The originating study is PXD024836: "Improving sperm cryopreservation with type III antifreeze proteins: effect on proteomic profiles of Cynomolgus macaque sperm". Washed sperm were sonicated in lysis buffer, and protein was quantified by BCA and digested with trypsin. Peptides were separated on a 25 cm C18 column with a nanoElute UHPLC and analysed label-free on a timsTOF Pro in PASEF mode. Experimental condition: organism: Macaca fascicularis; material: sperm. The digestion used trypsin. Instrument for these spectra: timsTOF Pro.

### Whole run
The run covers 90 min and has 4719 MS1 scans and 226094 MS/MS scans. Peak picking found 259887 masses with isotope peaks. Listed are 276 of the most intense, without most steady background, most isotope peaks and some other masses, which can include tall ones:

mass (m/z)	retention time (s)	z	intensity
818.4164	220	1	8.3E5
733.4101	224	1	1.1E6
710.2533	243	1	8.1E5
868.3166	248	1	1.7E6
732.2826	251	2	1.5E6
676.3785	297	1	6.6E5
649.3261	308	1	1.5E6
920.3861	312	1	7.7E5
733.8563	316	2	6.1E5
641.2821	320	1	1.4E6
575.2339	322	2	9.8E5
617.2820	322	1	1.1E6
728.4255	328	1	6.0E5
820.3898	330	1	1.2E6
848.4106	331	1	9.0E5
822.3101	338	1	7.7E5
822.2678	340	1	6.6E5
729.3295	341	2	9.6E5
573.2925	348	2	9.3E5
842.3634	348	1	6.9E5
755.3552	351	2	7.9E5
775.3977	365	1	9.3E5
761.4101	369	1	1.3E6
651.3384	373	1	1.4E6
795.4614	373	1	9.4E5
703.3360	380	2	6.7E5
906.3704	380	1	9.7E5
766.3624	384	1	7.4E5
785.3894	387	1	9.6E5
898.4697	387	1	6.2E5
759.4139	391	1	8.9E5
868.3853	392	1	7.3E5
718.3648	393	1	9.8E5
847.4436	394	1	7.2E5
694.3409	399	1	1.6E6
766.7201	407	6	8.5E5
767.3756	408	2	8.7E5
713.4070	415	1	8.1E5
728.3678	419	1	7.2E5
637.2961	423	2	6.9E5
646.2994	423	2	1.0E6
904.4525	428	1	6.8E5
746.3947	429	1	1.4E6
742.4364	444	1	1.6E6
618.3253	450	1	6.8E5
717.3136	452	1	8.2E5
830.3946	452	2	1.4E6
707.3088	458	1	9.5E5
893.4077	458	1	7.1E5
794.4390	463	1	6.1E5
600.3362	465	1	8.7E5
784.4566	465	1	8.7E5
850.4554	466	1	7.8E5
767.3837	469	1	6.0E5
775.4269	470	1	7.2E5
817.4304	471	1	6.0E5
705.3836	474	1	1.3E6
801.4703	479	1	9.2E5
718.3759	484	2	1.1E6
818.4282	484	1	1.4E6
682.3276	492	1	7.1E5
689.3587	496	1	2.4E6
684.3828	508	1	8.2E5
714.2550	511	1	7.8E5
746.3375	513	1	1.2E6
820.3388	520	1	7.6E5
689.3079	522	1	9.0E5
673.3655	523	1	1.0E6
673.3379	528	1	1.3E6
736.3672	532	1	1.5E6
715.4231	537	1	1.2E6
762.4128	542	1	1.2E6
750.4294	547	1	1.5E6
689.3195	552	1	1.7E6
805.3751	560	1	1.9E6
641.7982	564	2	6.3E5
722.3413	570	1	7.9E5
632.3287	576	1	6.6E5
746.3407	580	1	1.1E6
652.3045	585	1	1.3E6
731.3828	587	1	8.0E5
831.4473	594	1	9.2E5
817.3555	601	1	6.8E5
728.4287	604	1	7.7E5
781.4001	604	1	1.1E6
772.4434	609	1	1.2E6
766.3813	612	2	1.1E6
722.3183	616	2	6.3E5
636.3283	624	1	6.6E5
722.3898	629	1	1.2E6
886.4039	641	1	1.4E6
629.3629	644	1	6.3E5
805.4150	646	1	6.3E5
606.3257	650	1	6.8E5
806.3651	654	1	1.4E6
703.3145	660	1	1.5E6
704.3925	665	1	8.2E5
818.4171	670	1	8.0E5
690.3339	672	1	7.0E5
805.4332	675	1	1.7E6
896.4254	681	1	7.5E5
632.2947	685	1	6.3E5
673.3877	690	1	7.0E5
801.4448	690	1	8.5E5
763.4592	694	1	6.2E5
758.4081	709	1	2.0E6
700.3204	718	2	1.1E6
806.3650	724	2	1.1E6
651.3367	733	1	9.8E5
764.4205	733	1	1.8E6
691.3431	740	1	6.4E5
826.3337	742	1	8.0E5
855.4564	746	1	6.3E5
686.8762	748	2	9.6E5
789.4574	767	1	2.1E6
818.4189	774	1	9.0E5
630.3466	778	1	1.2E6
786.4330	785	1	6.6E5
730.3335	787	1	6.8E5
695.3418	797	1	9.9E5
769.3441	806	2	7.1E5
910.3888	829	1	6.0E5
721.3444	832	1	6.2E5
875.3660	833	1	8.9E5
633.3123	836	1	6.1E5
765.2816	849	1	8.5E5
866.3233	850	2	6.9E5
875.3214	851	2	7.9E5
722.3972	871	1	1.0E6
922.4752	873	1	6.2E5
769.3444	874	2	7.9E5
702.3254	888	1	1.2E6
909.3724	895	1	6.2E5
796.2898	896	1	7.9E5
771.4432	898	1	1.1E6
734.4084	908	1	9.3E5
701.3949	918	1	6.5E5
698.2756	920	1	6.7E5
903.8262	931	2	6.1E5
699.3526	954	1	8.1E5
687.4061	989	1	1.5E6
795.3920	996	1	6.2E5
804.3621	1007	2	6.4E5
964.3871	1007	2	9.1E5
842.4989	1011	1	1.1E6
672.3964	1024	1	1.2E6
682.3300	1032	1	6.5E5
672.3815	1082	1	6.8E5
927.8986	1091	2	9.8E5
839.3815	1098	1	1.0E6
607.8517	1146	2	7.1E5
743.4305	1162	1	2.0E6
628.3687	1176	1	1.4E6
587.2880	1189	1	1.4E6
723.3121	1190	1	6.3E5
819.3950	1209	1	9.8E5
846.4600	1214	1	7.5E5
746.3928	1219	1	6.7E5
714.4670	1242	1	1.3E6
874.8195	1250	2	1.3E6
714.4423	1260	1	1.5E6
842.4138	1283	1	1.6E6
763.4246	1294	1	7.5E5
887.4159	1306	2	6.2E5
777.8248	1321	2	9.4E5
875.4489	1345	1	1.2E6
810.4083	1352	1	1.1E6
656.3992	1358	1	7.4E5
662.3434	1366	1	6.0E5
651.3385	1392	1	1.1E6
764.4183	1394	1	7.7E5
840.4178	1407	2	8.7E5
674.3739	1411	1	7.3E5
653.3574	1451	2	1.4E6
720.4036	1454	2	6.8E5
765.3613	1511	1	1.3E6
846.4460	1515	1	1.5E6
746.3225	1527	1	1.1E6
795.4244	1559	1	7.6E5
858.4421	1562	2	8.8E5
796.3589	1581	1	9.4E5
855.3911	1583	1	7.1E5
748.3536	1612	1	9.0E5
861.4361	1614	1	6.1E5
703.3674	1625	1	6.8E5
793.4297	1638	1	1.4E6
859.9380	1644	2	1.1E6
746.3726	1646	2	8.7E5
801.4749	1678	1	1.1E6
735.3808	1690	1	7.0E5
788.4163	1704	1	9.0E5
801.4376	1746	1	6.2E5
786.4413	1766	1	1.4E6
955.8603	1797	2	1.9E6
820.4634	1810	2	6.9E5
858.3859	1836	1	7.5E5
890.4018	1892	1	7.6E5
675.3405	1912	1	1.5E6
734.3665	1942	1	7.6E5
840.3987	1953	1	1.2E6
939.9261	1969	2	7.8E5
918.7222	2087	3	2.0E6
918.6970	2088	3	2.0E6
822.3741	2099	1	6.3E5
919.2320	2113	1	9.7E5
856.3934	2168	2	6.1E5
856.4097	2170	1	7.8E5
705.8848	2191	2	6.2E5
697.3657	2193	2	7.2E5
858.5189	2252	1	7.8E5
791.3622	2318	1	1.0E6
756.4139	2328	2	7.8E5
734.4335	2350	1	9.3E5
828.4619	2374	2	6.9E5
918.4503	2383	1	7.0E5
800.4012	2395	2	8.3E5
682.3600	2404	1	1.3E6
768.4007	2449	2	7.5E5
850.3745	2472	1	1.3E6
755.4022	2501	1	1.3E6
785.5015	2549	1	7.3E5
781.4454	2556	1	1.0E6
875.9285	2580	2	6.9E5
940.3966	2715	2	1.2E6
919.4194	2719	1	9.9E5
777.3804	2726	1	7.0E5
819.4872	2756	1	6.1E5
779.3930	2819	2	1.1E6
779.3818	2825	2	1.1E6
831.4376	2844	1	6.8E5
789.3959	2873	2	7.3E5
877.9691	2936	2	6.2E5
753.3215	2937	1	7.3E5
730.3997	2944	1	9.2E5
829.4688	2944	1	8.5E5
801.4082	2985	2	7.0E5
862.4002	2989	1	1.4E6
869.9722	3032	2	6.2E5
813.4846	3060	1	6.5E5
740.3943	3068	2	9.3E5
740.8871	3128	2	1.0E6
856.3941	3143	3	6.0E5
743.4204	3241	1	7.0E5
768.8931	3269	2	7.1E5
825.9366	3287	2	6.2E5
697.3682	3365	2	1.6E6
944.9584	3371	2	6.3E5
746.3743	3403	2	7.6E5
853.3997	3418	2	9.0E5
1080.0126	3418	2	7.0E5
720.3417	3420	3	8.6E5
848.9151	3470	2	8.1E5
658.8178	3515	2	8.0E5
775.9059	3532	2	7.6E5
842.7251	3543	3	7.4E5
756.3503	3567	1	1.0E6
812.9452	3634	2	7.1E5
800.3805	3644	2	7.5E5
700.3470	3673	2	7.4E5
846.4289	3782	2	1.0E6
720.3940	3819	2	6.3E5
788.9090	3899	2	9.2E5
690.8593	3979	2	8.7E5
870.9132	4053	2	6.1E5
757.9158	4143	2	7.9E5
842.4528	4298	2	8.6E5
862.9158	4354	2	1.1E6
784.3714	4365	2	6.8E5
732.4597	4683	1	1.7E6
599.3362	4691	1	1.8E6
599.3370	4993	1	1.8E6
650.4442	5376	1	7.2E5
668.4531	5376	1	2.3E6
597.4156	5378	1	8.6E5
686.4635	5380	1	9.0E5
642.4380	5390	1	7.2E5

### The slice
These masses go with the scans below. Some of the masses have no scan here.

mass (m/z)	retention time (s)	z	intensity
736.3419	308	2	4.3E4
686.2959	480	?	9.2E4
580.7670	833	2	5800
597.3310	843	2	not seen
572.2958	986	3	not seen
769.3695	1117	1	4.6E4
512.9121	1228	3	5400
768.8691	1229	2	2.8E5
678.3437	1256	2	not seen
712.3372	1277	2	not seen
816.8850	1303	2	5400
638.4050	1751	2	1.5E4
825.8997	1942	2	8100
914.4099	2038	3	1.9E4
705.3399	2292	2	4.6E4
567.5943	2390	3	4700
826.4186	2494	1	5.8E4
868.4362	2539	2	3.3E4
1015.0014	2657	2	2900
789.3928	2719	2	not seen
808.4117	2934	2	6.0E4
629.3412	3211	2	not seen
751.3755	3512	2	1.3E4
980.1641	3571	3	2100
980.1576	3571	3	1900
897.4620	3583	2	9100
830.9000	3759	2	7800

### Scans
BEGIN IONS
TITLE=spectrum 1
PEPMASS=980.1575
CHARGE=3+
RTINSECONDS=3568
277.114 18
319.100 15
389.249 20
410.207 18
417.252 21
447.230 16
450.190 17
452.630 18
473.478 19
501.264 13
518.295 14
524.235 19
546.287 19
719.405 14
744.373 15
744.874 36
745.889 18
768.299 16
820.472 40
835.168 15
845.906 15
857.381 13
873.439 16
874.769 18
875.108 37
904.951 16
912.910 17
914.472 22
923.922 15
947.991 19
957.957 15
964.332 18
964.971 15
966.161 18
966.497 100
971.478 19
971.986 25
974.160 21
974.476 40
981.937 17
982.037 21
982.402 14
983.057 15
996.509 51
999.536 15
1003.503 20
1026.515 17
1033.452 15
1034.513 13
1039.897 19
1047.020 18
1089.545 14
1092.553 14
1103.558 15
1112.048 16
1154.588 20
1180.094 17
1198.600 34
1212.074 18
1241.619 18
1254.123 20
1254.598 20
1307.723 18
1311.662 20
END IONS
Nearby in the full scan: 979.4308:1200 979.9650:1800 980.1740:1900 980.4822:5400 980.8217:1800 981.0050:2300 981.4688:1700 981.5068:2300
Possible peptides:
* FGIVEGLMTTVHSYTATQKTVDGPSKK[Carbamyl], probability 25%
* something unlisted, probability 75%
Labelled peaks:
  1112.048 y20++
  417.252 b4+
  546.287 b5+
  904.951 b17++
  1103.558 y20-NH3++
  518.295 a5+
  974.160 precursor-H2O+++
  974.476 precursor-NH3+++

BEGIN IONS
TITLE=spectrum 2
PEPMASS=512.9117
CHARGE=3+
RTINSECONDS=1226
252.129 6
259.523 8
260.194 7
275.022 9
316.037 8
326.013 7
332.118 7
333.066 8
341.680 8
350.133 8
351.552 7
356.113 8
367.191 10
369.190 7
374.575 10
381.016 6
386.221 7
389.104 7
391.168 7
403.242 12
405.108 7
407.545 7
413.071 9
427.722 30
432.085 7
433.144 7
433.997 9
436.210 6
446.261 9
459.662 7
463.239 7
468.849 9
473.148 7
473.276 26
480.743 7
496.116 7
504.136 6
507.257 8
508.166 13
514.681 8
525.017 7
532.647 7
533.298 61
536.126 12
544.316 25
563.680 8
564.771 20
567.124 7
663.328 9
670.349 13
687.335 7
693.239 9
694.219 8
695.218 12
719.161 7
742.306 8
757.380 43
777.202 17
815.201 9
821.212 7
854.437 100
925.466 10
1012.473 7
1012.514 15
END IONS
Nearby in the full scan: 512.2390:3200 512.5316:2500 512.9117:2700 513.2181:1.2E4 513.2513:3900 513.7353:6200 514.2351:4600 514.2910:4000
Possible peptides:
* YVFDSAPSHSISAR, probability 90%
Labelled peaks:
  533.298 y5+
  670.349 y6+
  757.380 y7+
  854.437 y8+
  427.722 y8++
  925.466 y9+
  463.239 y9++
  687.335 y13++
  332.118 internal FDS-H2O
  350.133 internal FDS

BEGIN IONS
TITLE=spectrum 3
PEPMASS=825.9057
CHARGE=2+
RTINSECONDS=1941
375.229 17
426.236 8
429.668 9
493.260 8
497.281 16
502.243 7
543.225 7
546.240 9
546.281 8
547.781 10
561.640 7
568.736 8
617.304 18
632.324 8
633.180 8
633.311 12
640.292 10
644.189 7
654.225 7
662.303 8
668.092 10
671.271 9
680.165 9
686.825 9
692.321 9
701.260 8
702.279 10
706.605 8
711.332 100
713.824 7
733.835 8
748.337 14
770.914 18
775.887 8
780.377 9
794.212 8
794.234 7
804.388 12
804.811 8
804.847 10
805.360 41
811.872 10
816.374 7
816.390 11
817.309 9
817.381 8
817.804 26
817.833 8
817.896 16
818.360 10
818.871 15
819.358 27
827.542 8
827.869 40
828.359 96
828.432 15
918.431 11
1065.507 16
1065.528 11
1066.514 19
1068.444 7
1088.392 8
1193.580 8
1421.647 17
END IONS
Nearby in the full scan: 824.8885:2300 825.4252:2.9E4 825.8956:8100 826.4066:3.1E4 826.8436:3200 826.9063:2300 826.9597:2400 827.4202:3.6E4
Possible peptides:
* TKPMQFLGDEETVR, probability 99%
Labelled peaks:
  375.229 y3+
  633.311 y5+
  748.337 y6+
  805.360 y7+
  918.431 y8+
  1065.528 y9+
  1193.580 y10+
  1421.647 y12+
  711.332 y12++
  828.432 b7-H2O+
  817.381 precursor-NH3++
  617.304 internal PMQFL

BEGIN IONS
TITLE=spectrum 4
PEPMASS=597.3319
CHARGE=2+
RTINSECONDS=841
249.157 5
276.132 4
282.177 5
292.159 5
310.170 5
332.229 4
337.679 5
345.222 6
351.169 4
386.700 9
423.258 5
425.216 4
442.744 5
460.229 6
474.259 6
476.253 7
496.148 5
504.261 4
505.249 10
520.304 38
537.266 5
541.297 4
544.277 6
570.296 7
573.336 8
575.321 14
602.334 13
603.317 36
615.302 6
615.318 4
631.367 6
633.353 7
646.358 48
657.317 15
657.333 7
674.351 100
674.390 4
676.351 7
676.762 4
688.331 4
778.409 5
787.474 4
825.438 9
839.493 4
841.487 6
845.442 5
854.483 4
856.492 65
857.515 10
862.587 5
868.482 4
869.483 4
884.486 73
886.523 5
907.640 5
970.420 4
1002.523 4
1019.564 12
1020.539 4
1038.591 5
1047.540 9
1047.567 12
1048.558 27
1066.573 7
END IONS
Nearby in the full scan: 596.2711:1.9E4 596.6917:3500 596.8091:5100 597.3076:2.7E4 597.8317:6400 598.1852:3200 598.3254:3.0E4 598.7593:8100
Possible peptides:
* RPSYVAPLYK, probability 99%
Labelled peaks:
  310.170 y2+
  423.258 y3+
  520.304 y4+
  603.317 b5+
  674.351 b6+
  337.679 b6++
  884.486 b8+
  442.744 b8++
  1047.540 b9+
  292.159 y2-H2O+
  1020.539 y9-NH3+
  657.333 b6-NH3+
  575.321 a5+
  646.358 a6+
  856.492 a8+
  282.177 internal APL
  615.302 internal PSYVAP

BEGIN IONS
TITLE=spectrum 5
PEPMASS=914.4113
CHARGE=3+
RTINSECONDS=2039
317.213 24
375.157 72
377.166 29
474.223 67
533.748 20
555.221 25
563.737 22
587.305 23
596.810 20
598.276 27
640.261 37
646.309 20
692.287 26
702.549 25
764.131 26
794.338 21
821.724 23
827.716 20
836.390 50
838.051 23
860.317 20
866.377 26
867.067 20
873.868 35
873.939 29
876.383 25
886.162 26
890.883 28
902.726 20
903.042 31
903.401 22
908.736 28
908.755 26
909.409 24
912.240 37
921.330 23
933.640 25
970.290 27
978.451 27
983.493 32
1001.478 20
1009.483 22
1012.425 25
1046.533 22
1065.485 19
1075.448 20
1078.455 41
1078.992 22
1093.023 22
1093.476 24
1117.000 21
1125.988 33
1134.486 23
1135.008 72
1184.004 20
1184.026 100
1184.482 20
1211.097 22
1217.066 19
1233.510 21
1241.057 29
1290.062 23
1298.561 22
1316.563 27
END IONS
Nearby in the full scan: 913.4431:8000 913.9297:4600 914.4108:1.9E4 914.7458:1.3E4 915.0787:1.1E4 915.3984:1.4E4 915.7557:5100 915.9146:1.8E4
Possible peptides:
* C[Carbamidomethyl]IHSSAMPQNYQDSLGHEVIVNNQ, probability 80%
* something unlisted, probability 20%
Labelled peaks:
  375.157 y3+
  474.223 y4+
  587.305 y5+
  1009.483 y9+
  1078.992 y19++
  1012.425 b9+
  563.737 b10++
  1134.486 b20++
  1184.026 b21++
  1241.057 b22++
  555.221 b10-NH3++
  1125.988 b20-NH3++
  908.736 precursor-NH3+++

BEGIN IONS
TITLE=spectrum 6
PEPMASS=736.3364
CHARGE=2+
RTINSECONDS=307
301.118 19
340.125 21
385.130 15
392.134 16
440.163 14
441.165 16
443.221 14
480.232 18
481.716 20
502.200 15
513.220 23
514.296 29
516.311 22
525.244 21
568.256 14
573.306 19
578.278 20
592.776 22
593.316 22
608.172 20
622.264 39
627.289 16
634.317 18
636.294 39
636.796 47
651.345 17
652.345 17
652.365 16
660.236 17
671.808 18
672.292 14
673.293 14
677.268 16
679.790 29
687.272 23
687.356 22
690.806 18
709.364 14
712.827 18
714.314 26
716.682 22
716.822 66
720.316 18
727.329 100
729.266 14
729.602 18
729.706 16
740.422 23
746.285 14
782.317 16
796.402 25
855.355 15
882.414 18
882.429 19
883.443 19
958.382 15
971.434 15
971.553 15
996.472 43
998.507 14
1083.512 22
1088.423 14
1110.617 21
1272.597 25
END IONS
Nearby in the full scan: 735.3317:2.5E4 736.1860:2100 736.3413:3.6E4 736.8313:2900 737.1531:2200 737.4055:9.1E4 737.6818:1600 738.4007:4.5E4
Possible peptides:
* EASTSNSSGHERPL, probability 99%
Labelled peaks:
  514.296 y4+
  651.345 y5+
  882.429 y8+
  996.472 y9+
  1083.512 y10+
  592.776 y11++
  636.294 y12++
  671.808 y13++
  677.268 b7+
  958.382 b10+
  622.264 b12++
  634.317 y5-NH3+
  627.289 y12-H2O++
  660.236 b7-NH3+
  746.285 b8-H2O+
  727.329 precursor-H2O++
  636.796 y12++ 13C

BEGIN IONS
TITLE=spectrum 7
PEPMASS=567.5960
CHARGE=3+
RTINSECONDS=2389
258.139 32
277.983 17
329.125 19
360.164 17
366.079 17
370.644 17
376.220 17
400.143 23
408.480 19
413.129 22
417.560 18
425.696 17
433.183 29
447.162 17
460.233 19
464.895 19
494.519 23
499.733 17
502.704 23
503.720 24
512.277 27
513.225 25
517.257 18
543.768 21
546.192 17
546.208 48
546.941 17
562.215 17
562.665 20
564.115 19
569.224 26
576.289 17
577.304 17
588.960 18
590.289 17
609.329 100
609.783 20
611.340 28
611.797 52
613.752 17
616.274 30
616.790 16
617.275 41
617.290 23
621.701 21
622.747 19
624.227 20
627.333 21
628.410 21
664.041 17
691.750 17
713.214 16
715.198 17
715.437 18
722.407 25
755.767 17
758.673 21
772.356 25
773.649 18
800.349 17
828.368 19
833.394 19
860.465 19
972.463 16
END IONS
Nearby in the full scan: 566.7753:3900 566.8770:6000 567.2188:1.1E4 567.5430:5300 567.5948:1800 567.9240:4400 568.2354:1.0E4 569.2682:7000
Possible peptides:
* EYWTMMHIPHVEK, probability 50%
* something unlisted, probability 50%
Labelled peaks:
  512.277 y4+
  609.329 y5+
  722.407 y6+
  611.797 y10++

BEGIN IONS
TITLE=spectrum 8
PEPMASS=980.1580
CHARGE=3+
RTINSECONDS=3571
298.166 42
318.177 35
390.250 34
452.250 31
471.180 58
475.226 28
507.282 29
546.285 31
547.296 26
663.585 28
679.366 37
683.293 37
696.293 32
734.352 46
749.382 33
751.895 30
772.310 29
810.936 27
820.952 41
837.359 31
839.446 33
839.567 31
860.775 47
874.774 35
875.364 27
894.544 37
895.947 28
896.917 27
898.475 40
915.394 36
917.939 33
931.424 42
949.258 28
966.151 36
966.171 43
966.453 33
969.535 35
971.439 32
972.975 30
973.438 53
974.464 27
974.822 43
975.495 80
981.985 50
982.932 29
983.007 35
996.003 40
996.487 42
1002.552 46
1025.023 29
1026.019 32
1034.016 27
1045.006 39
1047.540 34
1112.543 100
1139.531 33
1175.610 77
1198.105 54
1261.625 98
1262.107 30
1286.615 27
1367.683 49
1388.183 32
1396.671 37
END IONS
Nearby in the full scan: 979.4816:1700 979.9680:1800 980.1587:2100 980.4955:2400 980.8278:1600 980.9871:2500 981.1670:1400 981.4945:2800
Possible peptides:
* FGIVEGLMTTVHSYTATQKTVDGPSKK[Carbamyl], probability 25%
* FGIVEGLMTTVHSYTATQKTVDGPSK[Carbamyl]K, probability 10%
* FGIVEGLMTTVHSYTATQK[Carbamyl]TVDGPSKK, probability 5%
* something unlisted, probability 60%
The peaks do not settle the modification site.
Labelled peaks (top candidate):
  1002.552 y9+
  895.947 y16++
  996.003 y18++
  1261.625 y23++
  1367.683 y25++
  318.177 b3+
  546.285 b5+

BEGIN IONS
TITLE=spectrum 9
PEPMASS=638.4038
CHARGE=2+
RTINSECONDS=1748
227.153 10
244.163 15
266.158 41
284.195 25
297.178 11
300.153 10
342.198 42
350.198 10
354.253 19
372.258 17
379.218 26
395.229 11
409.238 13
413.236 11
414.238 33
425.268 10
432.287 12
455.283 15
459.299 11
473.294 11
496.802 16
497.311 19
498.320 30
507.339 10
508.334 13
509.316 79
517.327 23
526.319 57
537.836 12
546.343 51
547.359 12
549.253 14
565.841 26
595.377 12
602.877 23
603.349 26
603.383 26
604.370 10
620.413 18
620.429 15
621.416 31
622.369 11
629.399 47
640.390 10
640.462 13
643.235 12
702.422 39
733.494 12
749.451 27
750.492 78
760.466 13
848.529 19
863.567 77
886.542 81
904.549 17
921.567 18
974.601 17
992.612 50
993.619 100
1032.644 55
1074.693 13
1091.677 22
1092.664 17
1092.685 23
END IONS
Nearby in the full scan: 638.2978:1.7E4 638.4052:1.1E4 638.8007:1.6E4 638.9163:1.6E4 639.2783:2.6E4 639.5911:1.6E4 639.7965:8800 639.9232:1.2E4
Possible peptides:
* ALVELLKHKPK, probability 99%
Labelled peaks:
  244.163 y2+
  372.258 y3+
  509.316 y4+
  750.492 y6+
  863.567 y7+
  432.287 y7++
  992.612 y8+
  496.802 y8++
  1091.677 y9+
  546.343 y9++
  602.877 y10++
  284.195 b3+
  413.236 b4+
  526.319 b5+
  904.549 b8+
  1032.644 b9+
  974.601 y8-H2O+
  537.836 y9-NH3++
  395.229 b4-H2O+
  886.542 b8-H2O+
  498.320 a5+
  629.399 precursor-H2O++
  266.158 internal KH
  342.198 internal LVE
  455.283 internal LVEL
  603.383 y10++ 13C
  1092.685 y9+ 13C

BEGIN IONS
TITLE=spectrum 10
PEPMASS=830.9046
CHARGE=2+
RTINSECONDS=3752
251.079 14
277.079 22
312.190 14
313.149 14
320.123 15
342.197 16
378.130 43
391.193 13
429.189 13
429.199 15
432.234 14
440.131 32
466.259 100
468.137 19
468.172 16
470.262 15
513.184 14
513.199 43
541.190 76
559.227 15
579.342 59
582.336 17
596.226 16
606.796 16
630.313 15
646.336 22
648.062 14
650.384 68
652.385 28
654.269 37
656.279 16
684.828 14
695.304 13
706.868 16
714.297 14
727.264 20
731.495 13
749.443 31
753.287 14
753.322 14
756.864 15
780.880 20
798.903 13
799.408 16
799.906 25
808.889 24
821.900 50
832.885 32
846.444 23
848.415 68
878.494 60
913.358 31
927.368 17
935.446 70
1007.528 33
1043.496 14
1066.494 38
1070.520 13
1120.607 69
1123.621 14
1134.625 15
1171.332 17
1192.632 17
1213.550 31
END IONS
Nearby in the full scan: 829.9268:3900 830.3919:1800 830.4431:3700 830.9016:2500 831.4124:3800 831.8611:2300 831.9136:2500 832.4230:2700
Possible peptides:
* TM[Oxidation]EYLEEVAITFAK, probability 99%
Labelled peaks:
  466.259 y4+
  579.342 y5+
  650.384 y6+
  749.443 y7+
  878.494 y8+
  1007.528 y9+
  1120.607 y10+
  706.868 y12++
  378.130 b3+
  541.190 b4+
  654.269 b5+
  798.903 precursor-CH4SO++
  821.900 precursor-H2O++
  799.408 precursor-CH4SO++ 13C
  799.906 precursor-CH4SO++ 13C2

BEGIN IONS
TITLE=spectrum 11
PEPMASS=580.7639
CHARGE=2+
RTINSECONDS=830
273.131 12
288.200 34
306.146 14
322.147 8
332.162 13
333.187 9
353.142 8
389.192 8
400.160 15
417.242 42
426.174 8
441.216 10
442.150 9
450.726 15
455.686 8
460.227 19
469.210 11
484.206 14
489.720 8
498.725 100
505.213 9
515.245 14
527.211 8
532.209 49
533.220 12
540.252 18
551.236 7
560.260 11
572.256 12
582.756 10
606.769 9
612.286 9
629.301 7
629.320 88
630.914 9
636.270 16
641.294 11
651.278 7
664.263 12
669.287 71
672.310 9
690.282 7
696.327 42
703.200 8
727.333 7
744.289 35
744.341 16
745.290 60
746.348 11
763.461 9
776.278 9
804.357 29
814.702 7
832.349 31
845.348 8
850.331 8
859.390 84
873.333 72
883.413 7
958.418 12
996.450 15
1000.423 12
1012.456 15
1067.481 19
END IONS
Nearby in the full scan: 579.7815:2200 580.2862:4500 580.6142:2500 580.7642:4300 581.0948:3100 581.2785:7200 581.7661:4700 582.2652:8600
Possible peptides:
* MERDPDELR, probability 99%
Labelled peaks:
  288.200 y2+
  417.242 y3+
  629.320 y5+
  744.341 y6+
  450.726 y7++
  515.245 y8++
  532.209 b4+
  744.289 b6+
  873.333 b7+
  612.286 y5-NH3+
  883.413 y7-NH3+
  1012.456 y8-NH3+
  400.160 b3-NH3+
  389.192 a3+
  572.256 precursor-NH3++
  484.206 internal RDPD

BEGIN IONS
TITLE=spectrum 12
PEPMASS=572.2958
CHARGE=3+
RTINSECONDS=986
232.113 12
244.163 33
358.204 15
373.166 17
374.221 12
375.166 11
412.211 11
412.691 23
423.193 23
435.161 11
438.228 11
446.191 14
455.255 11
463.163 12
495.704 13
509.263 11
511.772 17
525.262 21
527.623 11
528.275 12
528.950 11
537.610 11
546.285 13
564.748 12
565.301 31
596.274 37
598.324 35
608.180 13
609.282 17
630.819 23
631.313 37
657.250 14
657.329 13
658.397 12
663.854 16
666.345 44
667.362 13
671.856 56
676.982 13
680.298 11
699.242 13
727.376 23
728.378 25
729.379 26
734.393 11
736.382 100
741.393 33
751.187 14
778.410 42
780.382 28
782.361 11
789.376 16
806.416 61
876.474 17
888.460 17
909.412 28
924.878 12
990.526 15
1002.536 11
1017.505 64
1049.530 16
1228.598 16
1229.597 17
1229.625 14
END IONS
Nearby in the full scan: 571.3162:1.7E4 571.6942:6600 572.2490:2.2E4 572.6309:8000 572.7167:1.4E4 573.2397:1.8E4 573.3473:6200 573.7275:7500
Possible peptides:
* DKEFYRPIPNPNPK, probability 90%
Labelled peaks:
  244.163 y2+
  358.204 y3+
  455.255 y4+
  666.345 y6+
  876.474 y8+
  598.324 y10++
  671.856 y11++
  736.382 y12++
  373.166 b3+
  1049.530 b8+
  525.262 b8++
  630.819 b10++
  438.228 y4-NH3+
  727.376 y12-H2O++
  423.193 internal PNPN
  596.274 internal EFYR

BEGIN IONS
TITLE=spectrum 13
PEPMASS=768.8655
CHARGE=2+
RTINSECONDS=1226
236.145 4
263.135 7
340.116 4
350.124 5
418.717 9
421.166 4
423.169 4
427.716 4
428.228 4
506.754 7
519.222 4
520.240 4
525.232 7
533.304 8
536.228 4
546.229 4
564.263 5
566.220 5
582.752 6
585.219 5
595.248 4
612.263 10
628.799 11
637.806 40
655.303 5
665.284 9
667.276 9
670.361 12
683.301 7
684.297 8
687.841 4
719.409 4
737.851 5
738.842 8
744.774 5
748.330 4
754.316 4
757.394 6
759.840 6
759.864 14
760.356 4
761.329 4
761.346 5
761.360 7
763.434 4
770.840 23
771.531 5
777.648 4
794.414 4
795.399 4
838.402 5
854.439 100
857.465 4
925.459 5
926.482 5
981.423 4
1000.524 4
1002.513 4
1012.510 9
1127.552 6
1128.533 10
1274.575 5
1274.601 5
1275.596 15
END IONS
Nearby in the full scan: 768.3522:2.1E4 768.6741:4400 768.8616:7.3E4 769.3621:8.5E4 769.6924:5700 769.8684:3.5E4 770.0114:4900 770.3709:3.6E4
The same neutral mass as scan 2, in a different charge state and at about the same time. Recurring here: that scan's y5+, y6+, y7+ and y8+.
Possible peptides:
* YVFDSAPSHSISAR, probability 99%
Labelled peaks:
  533.304 y5+
  670.361 y6+
  757.394 y7+
  854.439 y8+
  1012.510 y10+
  506.754 y10++
  1127.552 y11+
  564.263 y11++
  1274.601 y12+
  637.806 y12++
  263.135 b2+
  525.232 b4+
  612.263 b5+
  683.301 b6+
  418.717 y8-H2O++
  628.799 y12-H2O++
  665.284 b6-H2O+
  655.303 a6+
  759.864 precursor-H2O++
  760.356 precursor-NH3++
  421.166 internal FDSA

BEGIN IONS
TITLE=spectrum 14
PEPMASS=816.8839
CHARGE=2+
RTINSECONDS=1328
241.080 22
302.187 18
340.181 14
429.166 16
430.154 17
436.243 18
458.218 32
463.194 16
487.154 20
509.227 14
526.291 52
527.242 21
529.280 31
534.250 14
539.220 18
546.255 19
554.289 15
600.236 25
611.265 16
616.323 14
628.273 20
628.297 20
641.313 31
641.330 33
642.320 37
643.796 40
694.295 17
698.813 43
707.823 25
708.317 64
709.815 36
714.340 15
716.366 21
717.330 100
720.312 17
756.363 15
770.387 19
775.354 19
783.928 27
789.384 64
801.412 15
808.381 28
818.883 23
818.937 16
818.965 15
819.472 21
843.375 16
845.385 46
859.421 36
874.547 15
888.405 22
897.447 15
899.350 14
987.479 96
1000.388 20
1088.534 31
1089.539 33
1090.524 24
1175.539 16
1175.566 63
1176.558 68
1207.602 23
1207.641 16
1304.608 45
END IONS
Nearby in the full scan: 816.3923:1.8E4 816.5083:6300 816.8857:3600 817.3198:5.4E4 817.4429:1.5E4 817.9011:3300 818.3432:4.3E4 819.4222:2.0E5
Possible peptides:
* SIQESTQAFDEHLK, probability 99%
Labelled peaks:
  526.291 y4+
  641.330 y5+
  859.421 y7+
  987.479 y8+
  1088.534 y9+
  1175.566 y10+
  1304.608 y11+
  458.218 b4+
  845.385 b8+
  770.387 y6-H2O+
  643.796 y11-H2O++
  707.823 y12-H2O++
  708.317 y12-NH3++
  527.242 b5-H2O+
  628.297 b6-H2O+
  756.363 b7-H2O+
  808.381 precursor-NH3++
  1089.539 y9+ 13C

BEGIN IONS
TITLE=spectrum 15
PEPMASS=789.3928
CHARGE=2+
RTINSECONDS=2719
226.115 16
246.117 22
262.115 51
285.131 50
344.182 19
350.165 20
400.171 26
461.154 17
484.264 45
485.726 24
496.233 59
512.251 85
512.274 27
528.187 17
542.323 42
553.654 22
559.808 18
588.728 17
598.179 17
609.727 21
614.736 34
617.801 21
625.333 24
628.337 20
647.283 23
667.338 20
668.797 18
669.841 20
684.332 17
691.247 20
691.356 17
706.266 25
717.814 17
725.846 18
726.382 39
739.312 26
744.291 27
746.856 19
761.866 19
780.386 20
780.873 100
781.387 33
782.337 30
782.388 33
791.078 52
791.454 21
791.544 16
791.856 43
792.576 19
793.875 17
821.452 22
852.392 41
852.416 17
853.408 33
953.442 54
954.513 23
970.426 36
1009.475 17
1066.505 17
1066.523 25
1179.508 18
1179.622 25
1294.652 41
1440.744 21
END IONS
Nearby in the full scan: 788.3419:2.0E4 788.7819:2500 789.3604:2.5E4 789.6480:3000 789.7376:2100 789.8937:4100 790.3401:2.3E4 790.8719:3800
Possible peptides:
* HFNIITINEFSDK, probability 99%
Labelled peaks:
  496.233 y4+
  739.312 y6+
  852.392 y7+
  953.442 y8+
  1066.523 y9+
  1179.622 y10+
  285.131 b2+
  512.251 b4+
  625.333 b5+
  726.382 b6+
  821.452 b7-H2O+
  780.386 precursor-H2O++
  780.873 precursor-NH3++

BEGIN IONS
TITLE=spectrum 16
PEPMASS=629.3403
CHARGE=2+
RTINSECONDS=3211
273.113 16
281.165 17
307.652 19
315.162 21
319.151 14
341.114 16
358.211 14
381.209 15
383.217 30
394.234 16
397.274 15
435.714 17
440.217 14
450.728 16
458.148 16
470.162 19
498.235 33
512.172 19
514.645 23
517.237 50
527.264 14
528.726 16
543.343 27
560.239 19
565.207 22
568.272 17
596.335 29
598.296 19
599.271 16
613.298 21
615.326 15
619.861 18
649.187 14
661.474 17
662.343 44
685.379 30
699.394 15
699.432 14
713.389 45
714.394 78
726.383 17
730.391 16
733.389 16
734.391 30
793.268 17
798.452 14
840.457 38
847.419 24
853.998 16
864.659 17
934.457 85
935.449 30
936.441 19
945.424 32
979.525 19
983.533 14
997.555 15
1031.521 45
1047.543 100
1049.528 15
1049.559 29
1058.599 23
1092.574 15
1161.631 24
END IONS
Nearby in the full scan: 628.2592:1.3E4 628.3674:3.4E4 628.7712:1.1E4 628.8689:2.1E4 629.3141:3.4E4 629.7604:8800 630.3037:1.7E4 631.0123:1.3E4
Possible peptides:
* PIISNAMLVGDK, probability 99%
Labelled peaks:
  662.343 y6+
  733.389 y7+
  847.419 y8+
  934.457 y9+
  1047.543 y10+
  596.335 b6+
  840.457 b8+
  979.525 b10-NH3+
  315.162 internal ISN

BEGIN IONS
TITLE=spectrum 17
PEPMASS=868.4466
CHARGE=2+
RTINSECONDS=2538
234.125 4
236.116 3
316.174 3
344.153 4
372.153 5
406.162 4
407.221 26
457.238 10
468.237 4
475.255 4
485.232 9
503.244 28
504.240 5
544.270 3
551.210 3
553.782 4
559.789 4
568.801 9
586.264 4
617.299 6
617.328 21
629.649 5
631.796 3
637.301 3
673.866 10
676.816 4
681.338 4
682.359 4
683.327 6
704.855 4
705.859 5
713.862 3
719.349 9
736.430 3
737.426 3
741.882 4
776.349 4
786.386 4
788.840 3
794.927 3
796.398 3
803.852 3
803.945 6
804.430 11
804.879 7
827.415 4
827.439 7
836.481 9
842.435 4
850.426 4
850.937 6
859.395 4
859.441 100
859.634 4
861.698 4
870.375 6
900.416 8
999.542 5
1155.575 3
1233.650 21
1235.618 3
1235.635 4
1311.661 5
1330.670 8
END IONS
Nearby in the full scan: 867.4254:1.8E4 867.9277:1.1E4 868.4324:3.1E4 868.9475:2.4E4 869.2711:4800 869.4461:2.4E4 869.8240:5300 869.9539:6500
Possible peptides:
* EPYIPHYTSLKPYK, probability 99%
Labelled peaks:
  407.221 y3+
  836.481 y7+
  999.542 y8+
  568.801 y9++
  1233.650 y10+
  617.328 y10++
  673.866 y11++
  503.244 b4+
  900.416 b7+
  713.862 b12++
  559.789 y9-H2O++
  794.927 y13-H2O++
  372.153 b3-H2O+
  485.232 b4-H2O+
  719.349 b6-H2O+
  1311.661 b11-H2O+
  704.855 b12-H2O++
  786.386 b13-H2O++
  859.441 precursor-H2O++

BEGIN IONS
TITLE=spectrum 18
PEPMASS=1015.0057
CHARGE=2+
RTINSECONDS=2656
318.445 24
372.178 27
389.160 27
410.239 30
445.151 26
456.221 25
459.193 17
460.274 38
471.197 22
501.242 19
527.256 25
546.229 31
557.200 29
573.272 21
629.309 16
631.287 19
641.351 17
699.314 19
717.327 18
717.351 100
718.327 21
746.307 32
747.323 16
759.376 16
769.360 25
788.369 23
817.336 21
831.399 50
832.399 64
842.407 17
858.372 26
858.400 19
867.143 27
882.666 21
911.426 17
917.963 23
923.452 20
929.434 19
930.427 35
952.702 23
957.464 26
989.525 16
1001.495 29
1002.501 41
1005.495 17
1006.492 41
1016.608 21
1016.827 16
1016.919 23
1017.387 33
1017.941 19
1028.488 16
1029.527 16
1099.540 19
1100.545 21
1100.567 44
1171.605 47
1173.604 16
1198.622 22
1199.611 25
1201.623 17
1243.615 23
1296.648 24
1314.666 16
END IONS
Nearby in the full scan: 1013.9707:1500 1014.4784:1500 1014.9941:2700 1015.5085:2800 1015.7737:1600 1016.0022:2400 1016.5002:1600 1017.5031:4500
Possible peptides:
* LAGC[Carbamidomethyl]VAGSAAAVAVNPC[Carbamidomethyl]DVVK, probability 90%
Labelled peaks:
  460.274 y4+
  717.351 y6+
  831.399 y7+
  1001.495 y9+
  1100.567 y10+
  1171.605 y11+
  501.242 b5+
  629.309 b7+
  858.400 b10+
  929.434 b11+
  1028.488 b12+
  1099.540 b13+
  1198.622 b14+
  1296.648 y13-NH3+
  769.360 b9-H2O+
  911.426 b11-H2O+
  1006.492 precursor-NH3++
  471.197 internal VNPC[Carbamidomethyl]
  1100.545 b13+ 13C

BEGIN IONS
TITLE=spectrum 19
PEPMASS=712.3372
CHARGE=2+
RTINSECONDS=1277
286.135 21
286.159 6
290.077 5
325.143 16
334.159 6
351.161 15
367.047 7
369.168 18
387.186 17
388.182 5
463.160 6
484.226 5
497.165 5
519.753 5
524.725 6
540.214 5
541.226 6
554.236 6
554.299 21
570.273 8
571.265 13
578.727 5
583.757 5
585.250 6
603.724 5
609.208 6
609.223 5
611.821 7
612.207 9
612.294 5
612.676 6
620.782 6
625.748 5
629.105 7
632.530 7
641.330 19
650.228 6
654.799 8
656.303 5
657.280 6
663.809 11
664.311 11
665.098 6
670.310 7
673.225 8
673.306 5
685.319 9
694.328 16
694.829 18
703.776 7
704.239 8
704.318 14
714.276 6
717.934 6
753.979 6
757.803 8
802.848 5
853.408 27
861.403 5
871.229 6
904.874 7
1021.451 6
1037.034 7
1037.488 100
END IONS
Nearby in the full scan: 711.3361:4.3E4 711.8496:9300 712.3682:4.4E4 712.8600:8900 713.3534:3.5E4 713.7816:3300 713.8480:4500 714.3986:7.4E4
Possible peptides:
* PSTTPSPDSELHR, probability 99%
Labelled peaks:
  554.299 y4+
  641.330 y5+
  853.408 y7+
  1037.488 y9+
  663.809 y12++
  286.135 b3+
  387.186 b4+
  571.265 b6+
  654.799 y12-H2O++
  369.168 b4-H2O+
  664.311 y12++ 13C

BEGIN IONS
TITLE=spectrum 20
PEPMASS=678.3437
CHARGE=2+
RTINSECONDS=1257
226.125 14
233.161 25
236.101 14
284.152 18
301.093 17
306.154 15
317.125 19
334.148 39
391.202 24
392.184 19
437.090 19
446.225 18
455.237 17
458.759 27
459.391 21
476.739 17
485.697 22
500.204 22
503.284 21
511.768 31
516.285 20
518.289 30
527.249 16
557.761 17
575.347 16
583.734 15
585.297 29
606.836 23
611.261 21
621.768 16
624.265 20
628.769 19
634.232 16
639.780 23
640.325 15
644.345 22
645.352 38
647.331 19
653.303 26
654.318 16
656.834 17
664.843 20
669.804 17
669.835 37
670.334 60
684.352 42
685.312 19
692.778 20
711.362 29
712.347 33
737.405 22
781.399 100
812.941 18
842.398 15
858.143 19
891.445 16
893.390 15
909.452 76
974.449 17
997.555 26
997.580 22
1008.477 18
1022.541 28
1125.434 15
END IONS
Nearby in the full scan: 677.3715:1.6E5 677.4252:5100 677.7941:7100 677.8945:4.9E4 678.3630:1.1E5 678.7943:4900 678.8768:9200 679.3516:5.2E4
Possible peptides:
* WFIQHQGNLGR, probability 99%
Labelled peaks:
  516.285 y5+
  644.345 y6+
  781.399 y7+
  391.202 y7++
  909.452 y8+
  455.237 y8++
  1022.541 y9+
  511.768 y9++
  585.297 y10++
  334.148 b2+
  712.347 b5+
  306.154 a2+
  684.352 a5+
  669.835 precursor-NH3++
  670.334 precursor-NH3++ 13C

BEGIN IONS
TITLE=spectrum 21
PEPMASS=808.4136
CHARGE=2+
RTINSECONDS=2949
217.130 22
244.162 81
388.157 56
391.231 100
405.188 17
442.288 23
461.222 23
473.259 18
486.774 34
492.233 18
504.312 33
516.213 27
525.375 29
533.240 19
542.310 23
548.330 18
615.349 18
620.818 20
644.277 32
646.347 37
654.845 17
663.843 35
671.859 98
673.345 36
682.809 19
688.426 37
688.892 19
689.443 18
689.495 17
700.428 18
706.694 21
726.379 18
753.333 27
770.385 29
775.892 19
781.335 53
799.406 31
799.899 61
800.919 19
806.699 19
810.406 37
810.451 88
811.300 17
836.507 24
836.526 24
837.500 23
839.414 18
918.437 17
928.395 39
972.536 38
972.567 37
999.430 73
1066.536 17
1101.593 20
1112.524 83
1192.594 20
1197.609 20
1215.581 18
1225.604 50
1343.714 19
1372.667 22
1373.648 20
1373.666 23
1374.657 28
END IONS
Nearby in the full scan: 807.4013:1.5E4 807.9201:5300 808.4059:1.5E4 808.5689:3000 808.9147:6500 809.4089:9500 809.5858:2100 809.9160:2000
Possible peptides:
* SWNQQHFALLFPK, probability 99%
Labelled peaks:
  244.162 y2+
  391.231 y3+
  504.312 y4+
  688.426 y6+
  972.567 y8+
  486.774 y8++
  671.859 y11++
  388.157 b3+
  516.213 b4+
  644.277 b5+
  781.335 b6+
  928.395 b7+
  999.430 b8+
  1112.524 b9+
  1225.604 b10+
  1372.667 b11+
  753.333 a6+
  1197.609 a10+
  799.406 precursor-H2O++
  799.899 precursor-NH3++
  1373.666 b11+ 13C

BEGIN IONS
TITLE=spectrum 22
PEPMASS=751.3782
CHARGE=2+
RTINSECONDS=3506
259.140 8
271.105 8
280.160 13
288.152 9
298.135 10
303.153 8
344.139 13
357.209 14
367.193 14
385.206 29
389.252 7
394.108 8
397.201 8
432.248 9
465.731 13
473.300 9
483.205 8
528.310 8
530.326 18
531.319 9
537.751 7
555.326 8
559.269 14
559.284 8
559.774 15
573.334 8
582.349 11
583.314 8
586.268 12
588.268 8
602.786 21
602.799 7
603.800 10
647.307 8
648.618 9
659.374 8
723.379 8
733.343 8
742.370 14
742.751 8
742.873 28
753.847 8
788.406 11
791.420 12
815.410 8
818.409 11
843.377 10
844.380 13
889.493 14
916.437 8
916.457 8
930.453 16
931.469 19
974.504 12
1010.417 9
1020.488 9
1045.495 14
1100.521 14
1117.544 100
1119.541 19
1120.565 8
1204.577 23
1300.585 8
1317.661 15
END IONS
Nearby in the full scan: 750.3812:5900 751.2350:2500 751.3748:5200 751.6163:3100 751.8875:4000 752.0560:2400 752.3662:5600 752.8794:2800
Possible peptides:
* PSLSPTMEEGNIVK, probability 99%
Labelled peaks:
  473.300 y4+
  530.326 y5+
  659.374 y6+
  788.406 y7+
  1020.488 y9+
  1117.544 y10+
  559.284 y10++
  1204.577 y11+
  602.799 y11++
  1317.661 y12+
  385.206 b4+
  583.314 b6+
  843.377 b8+
  1100.521 y10-NH3+
  280.160 b3-H2O+
  367.193 b4-H2O+
  357.209 a4+
  742.370 precursor-H2O++
  742.873 precursor-NH3++
  288.152 internal SLS

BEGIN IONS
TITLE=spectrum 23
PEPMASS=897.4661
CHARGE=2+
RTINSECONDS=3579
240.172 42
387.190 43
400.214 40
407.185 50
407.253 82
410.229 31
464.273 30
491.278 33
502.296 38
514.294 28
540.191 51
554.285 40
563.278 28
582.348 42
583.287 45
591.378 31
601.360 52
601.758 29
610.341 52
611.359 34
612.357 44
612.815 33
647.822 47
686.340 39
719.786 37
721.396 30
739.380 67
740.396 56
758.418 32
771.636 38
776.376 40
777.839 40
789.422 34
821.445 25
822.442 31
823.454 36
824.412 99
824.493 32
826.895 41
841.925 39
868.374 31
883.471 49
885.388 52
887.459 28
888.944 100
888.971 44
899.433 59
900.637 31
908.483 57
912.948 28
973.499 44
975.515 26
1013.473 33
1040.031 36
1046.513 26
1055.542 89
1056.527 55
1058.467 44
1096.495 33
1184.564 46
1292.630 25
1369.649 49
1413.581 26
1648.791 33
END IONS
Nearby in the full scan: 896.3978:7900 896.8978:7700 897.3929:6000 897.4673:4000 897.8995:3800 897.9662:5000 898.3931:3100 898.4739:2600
Possible peptides:
* PLTLGQEFSGYVQQVK, probability 85%
* something unlisted, probability 15%
Labelled peaks:
  502.296 y4+
  601.360 y5+
  821.445 y7+
  908.483 y8+
  1055.542 y9+
  1184.564 y10+
  1369.649 y12+
  610.341 b6+
  739.380 b7+
  973.499 b9+
  1292.630 b12+
  647.822 y11-H2O++
  721.396 b7-H2O+
  1013.473 b10-NH3+
  888.971 precursor-NH3++

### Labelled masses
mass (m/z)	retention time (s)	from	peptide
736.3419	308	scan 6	EASTSNSSGHERPL
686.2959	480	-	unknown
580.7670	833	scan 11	MERDPDELR
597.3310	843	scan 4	RPSYVAPLYK
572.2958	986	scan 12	DKEFYRPIPNPNPK
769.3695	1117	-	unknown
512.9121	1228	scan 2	YVFDSAPSHSISAR
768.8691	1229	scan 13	YVFDSAPSHSISAR
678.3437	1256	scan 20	WFIQHQGNLGR
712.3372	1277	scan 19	PSTTPSPDSELHR
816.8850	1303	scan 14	SIQESTQAFDEHLK
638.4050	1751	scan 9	ALVELLKHKPK
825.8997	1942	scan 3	TKPMQFLGDEETVR
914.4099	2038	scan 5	C[Carbamidomethyl]IHSSAMPQNYQDSLGHEVIVNNQ (uncertain)
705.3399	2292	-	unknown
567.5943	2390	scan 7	EYWTMMHIPHVEK (uncertain)
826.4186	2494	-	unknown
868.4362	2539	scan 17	EPYIPHYTSLKPYK
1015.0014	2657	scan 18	LAGC[Carbamidomethyl]VAGSAAAVAVNPC[Carbamidomethyl]DVVK
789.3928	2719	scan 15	HFNIITINEFSDK
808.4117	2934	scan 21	SWNQQHFALLFPK
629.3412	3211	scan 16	PIISNAMLVGDK
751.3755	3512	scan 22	PSLSPTMEEGNIVK
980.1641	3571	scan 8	FGIVEGLMTTVHSYTATQKTVDGPSKK[Carbamyl] (only a guess)
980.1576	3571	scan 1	FGIVEGLMTTVHSYTATQKTVDGPSKK[Carbamyl] (only a guess)
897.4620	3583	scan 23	PLTLGQEFSGYVQQVK
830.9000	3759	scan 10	TM[Oxidation]EYLEEVAITFAK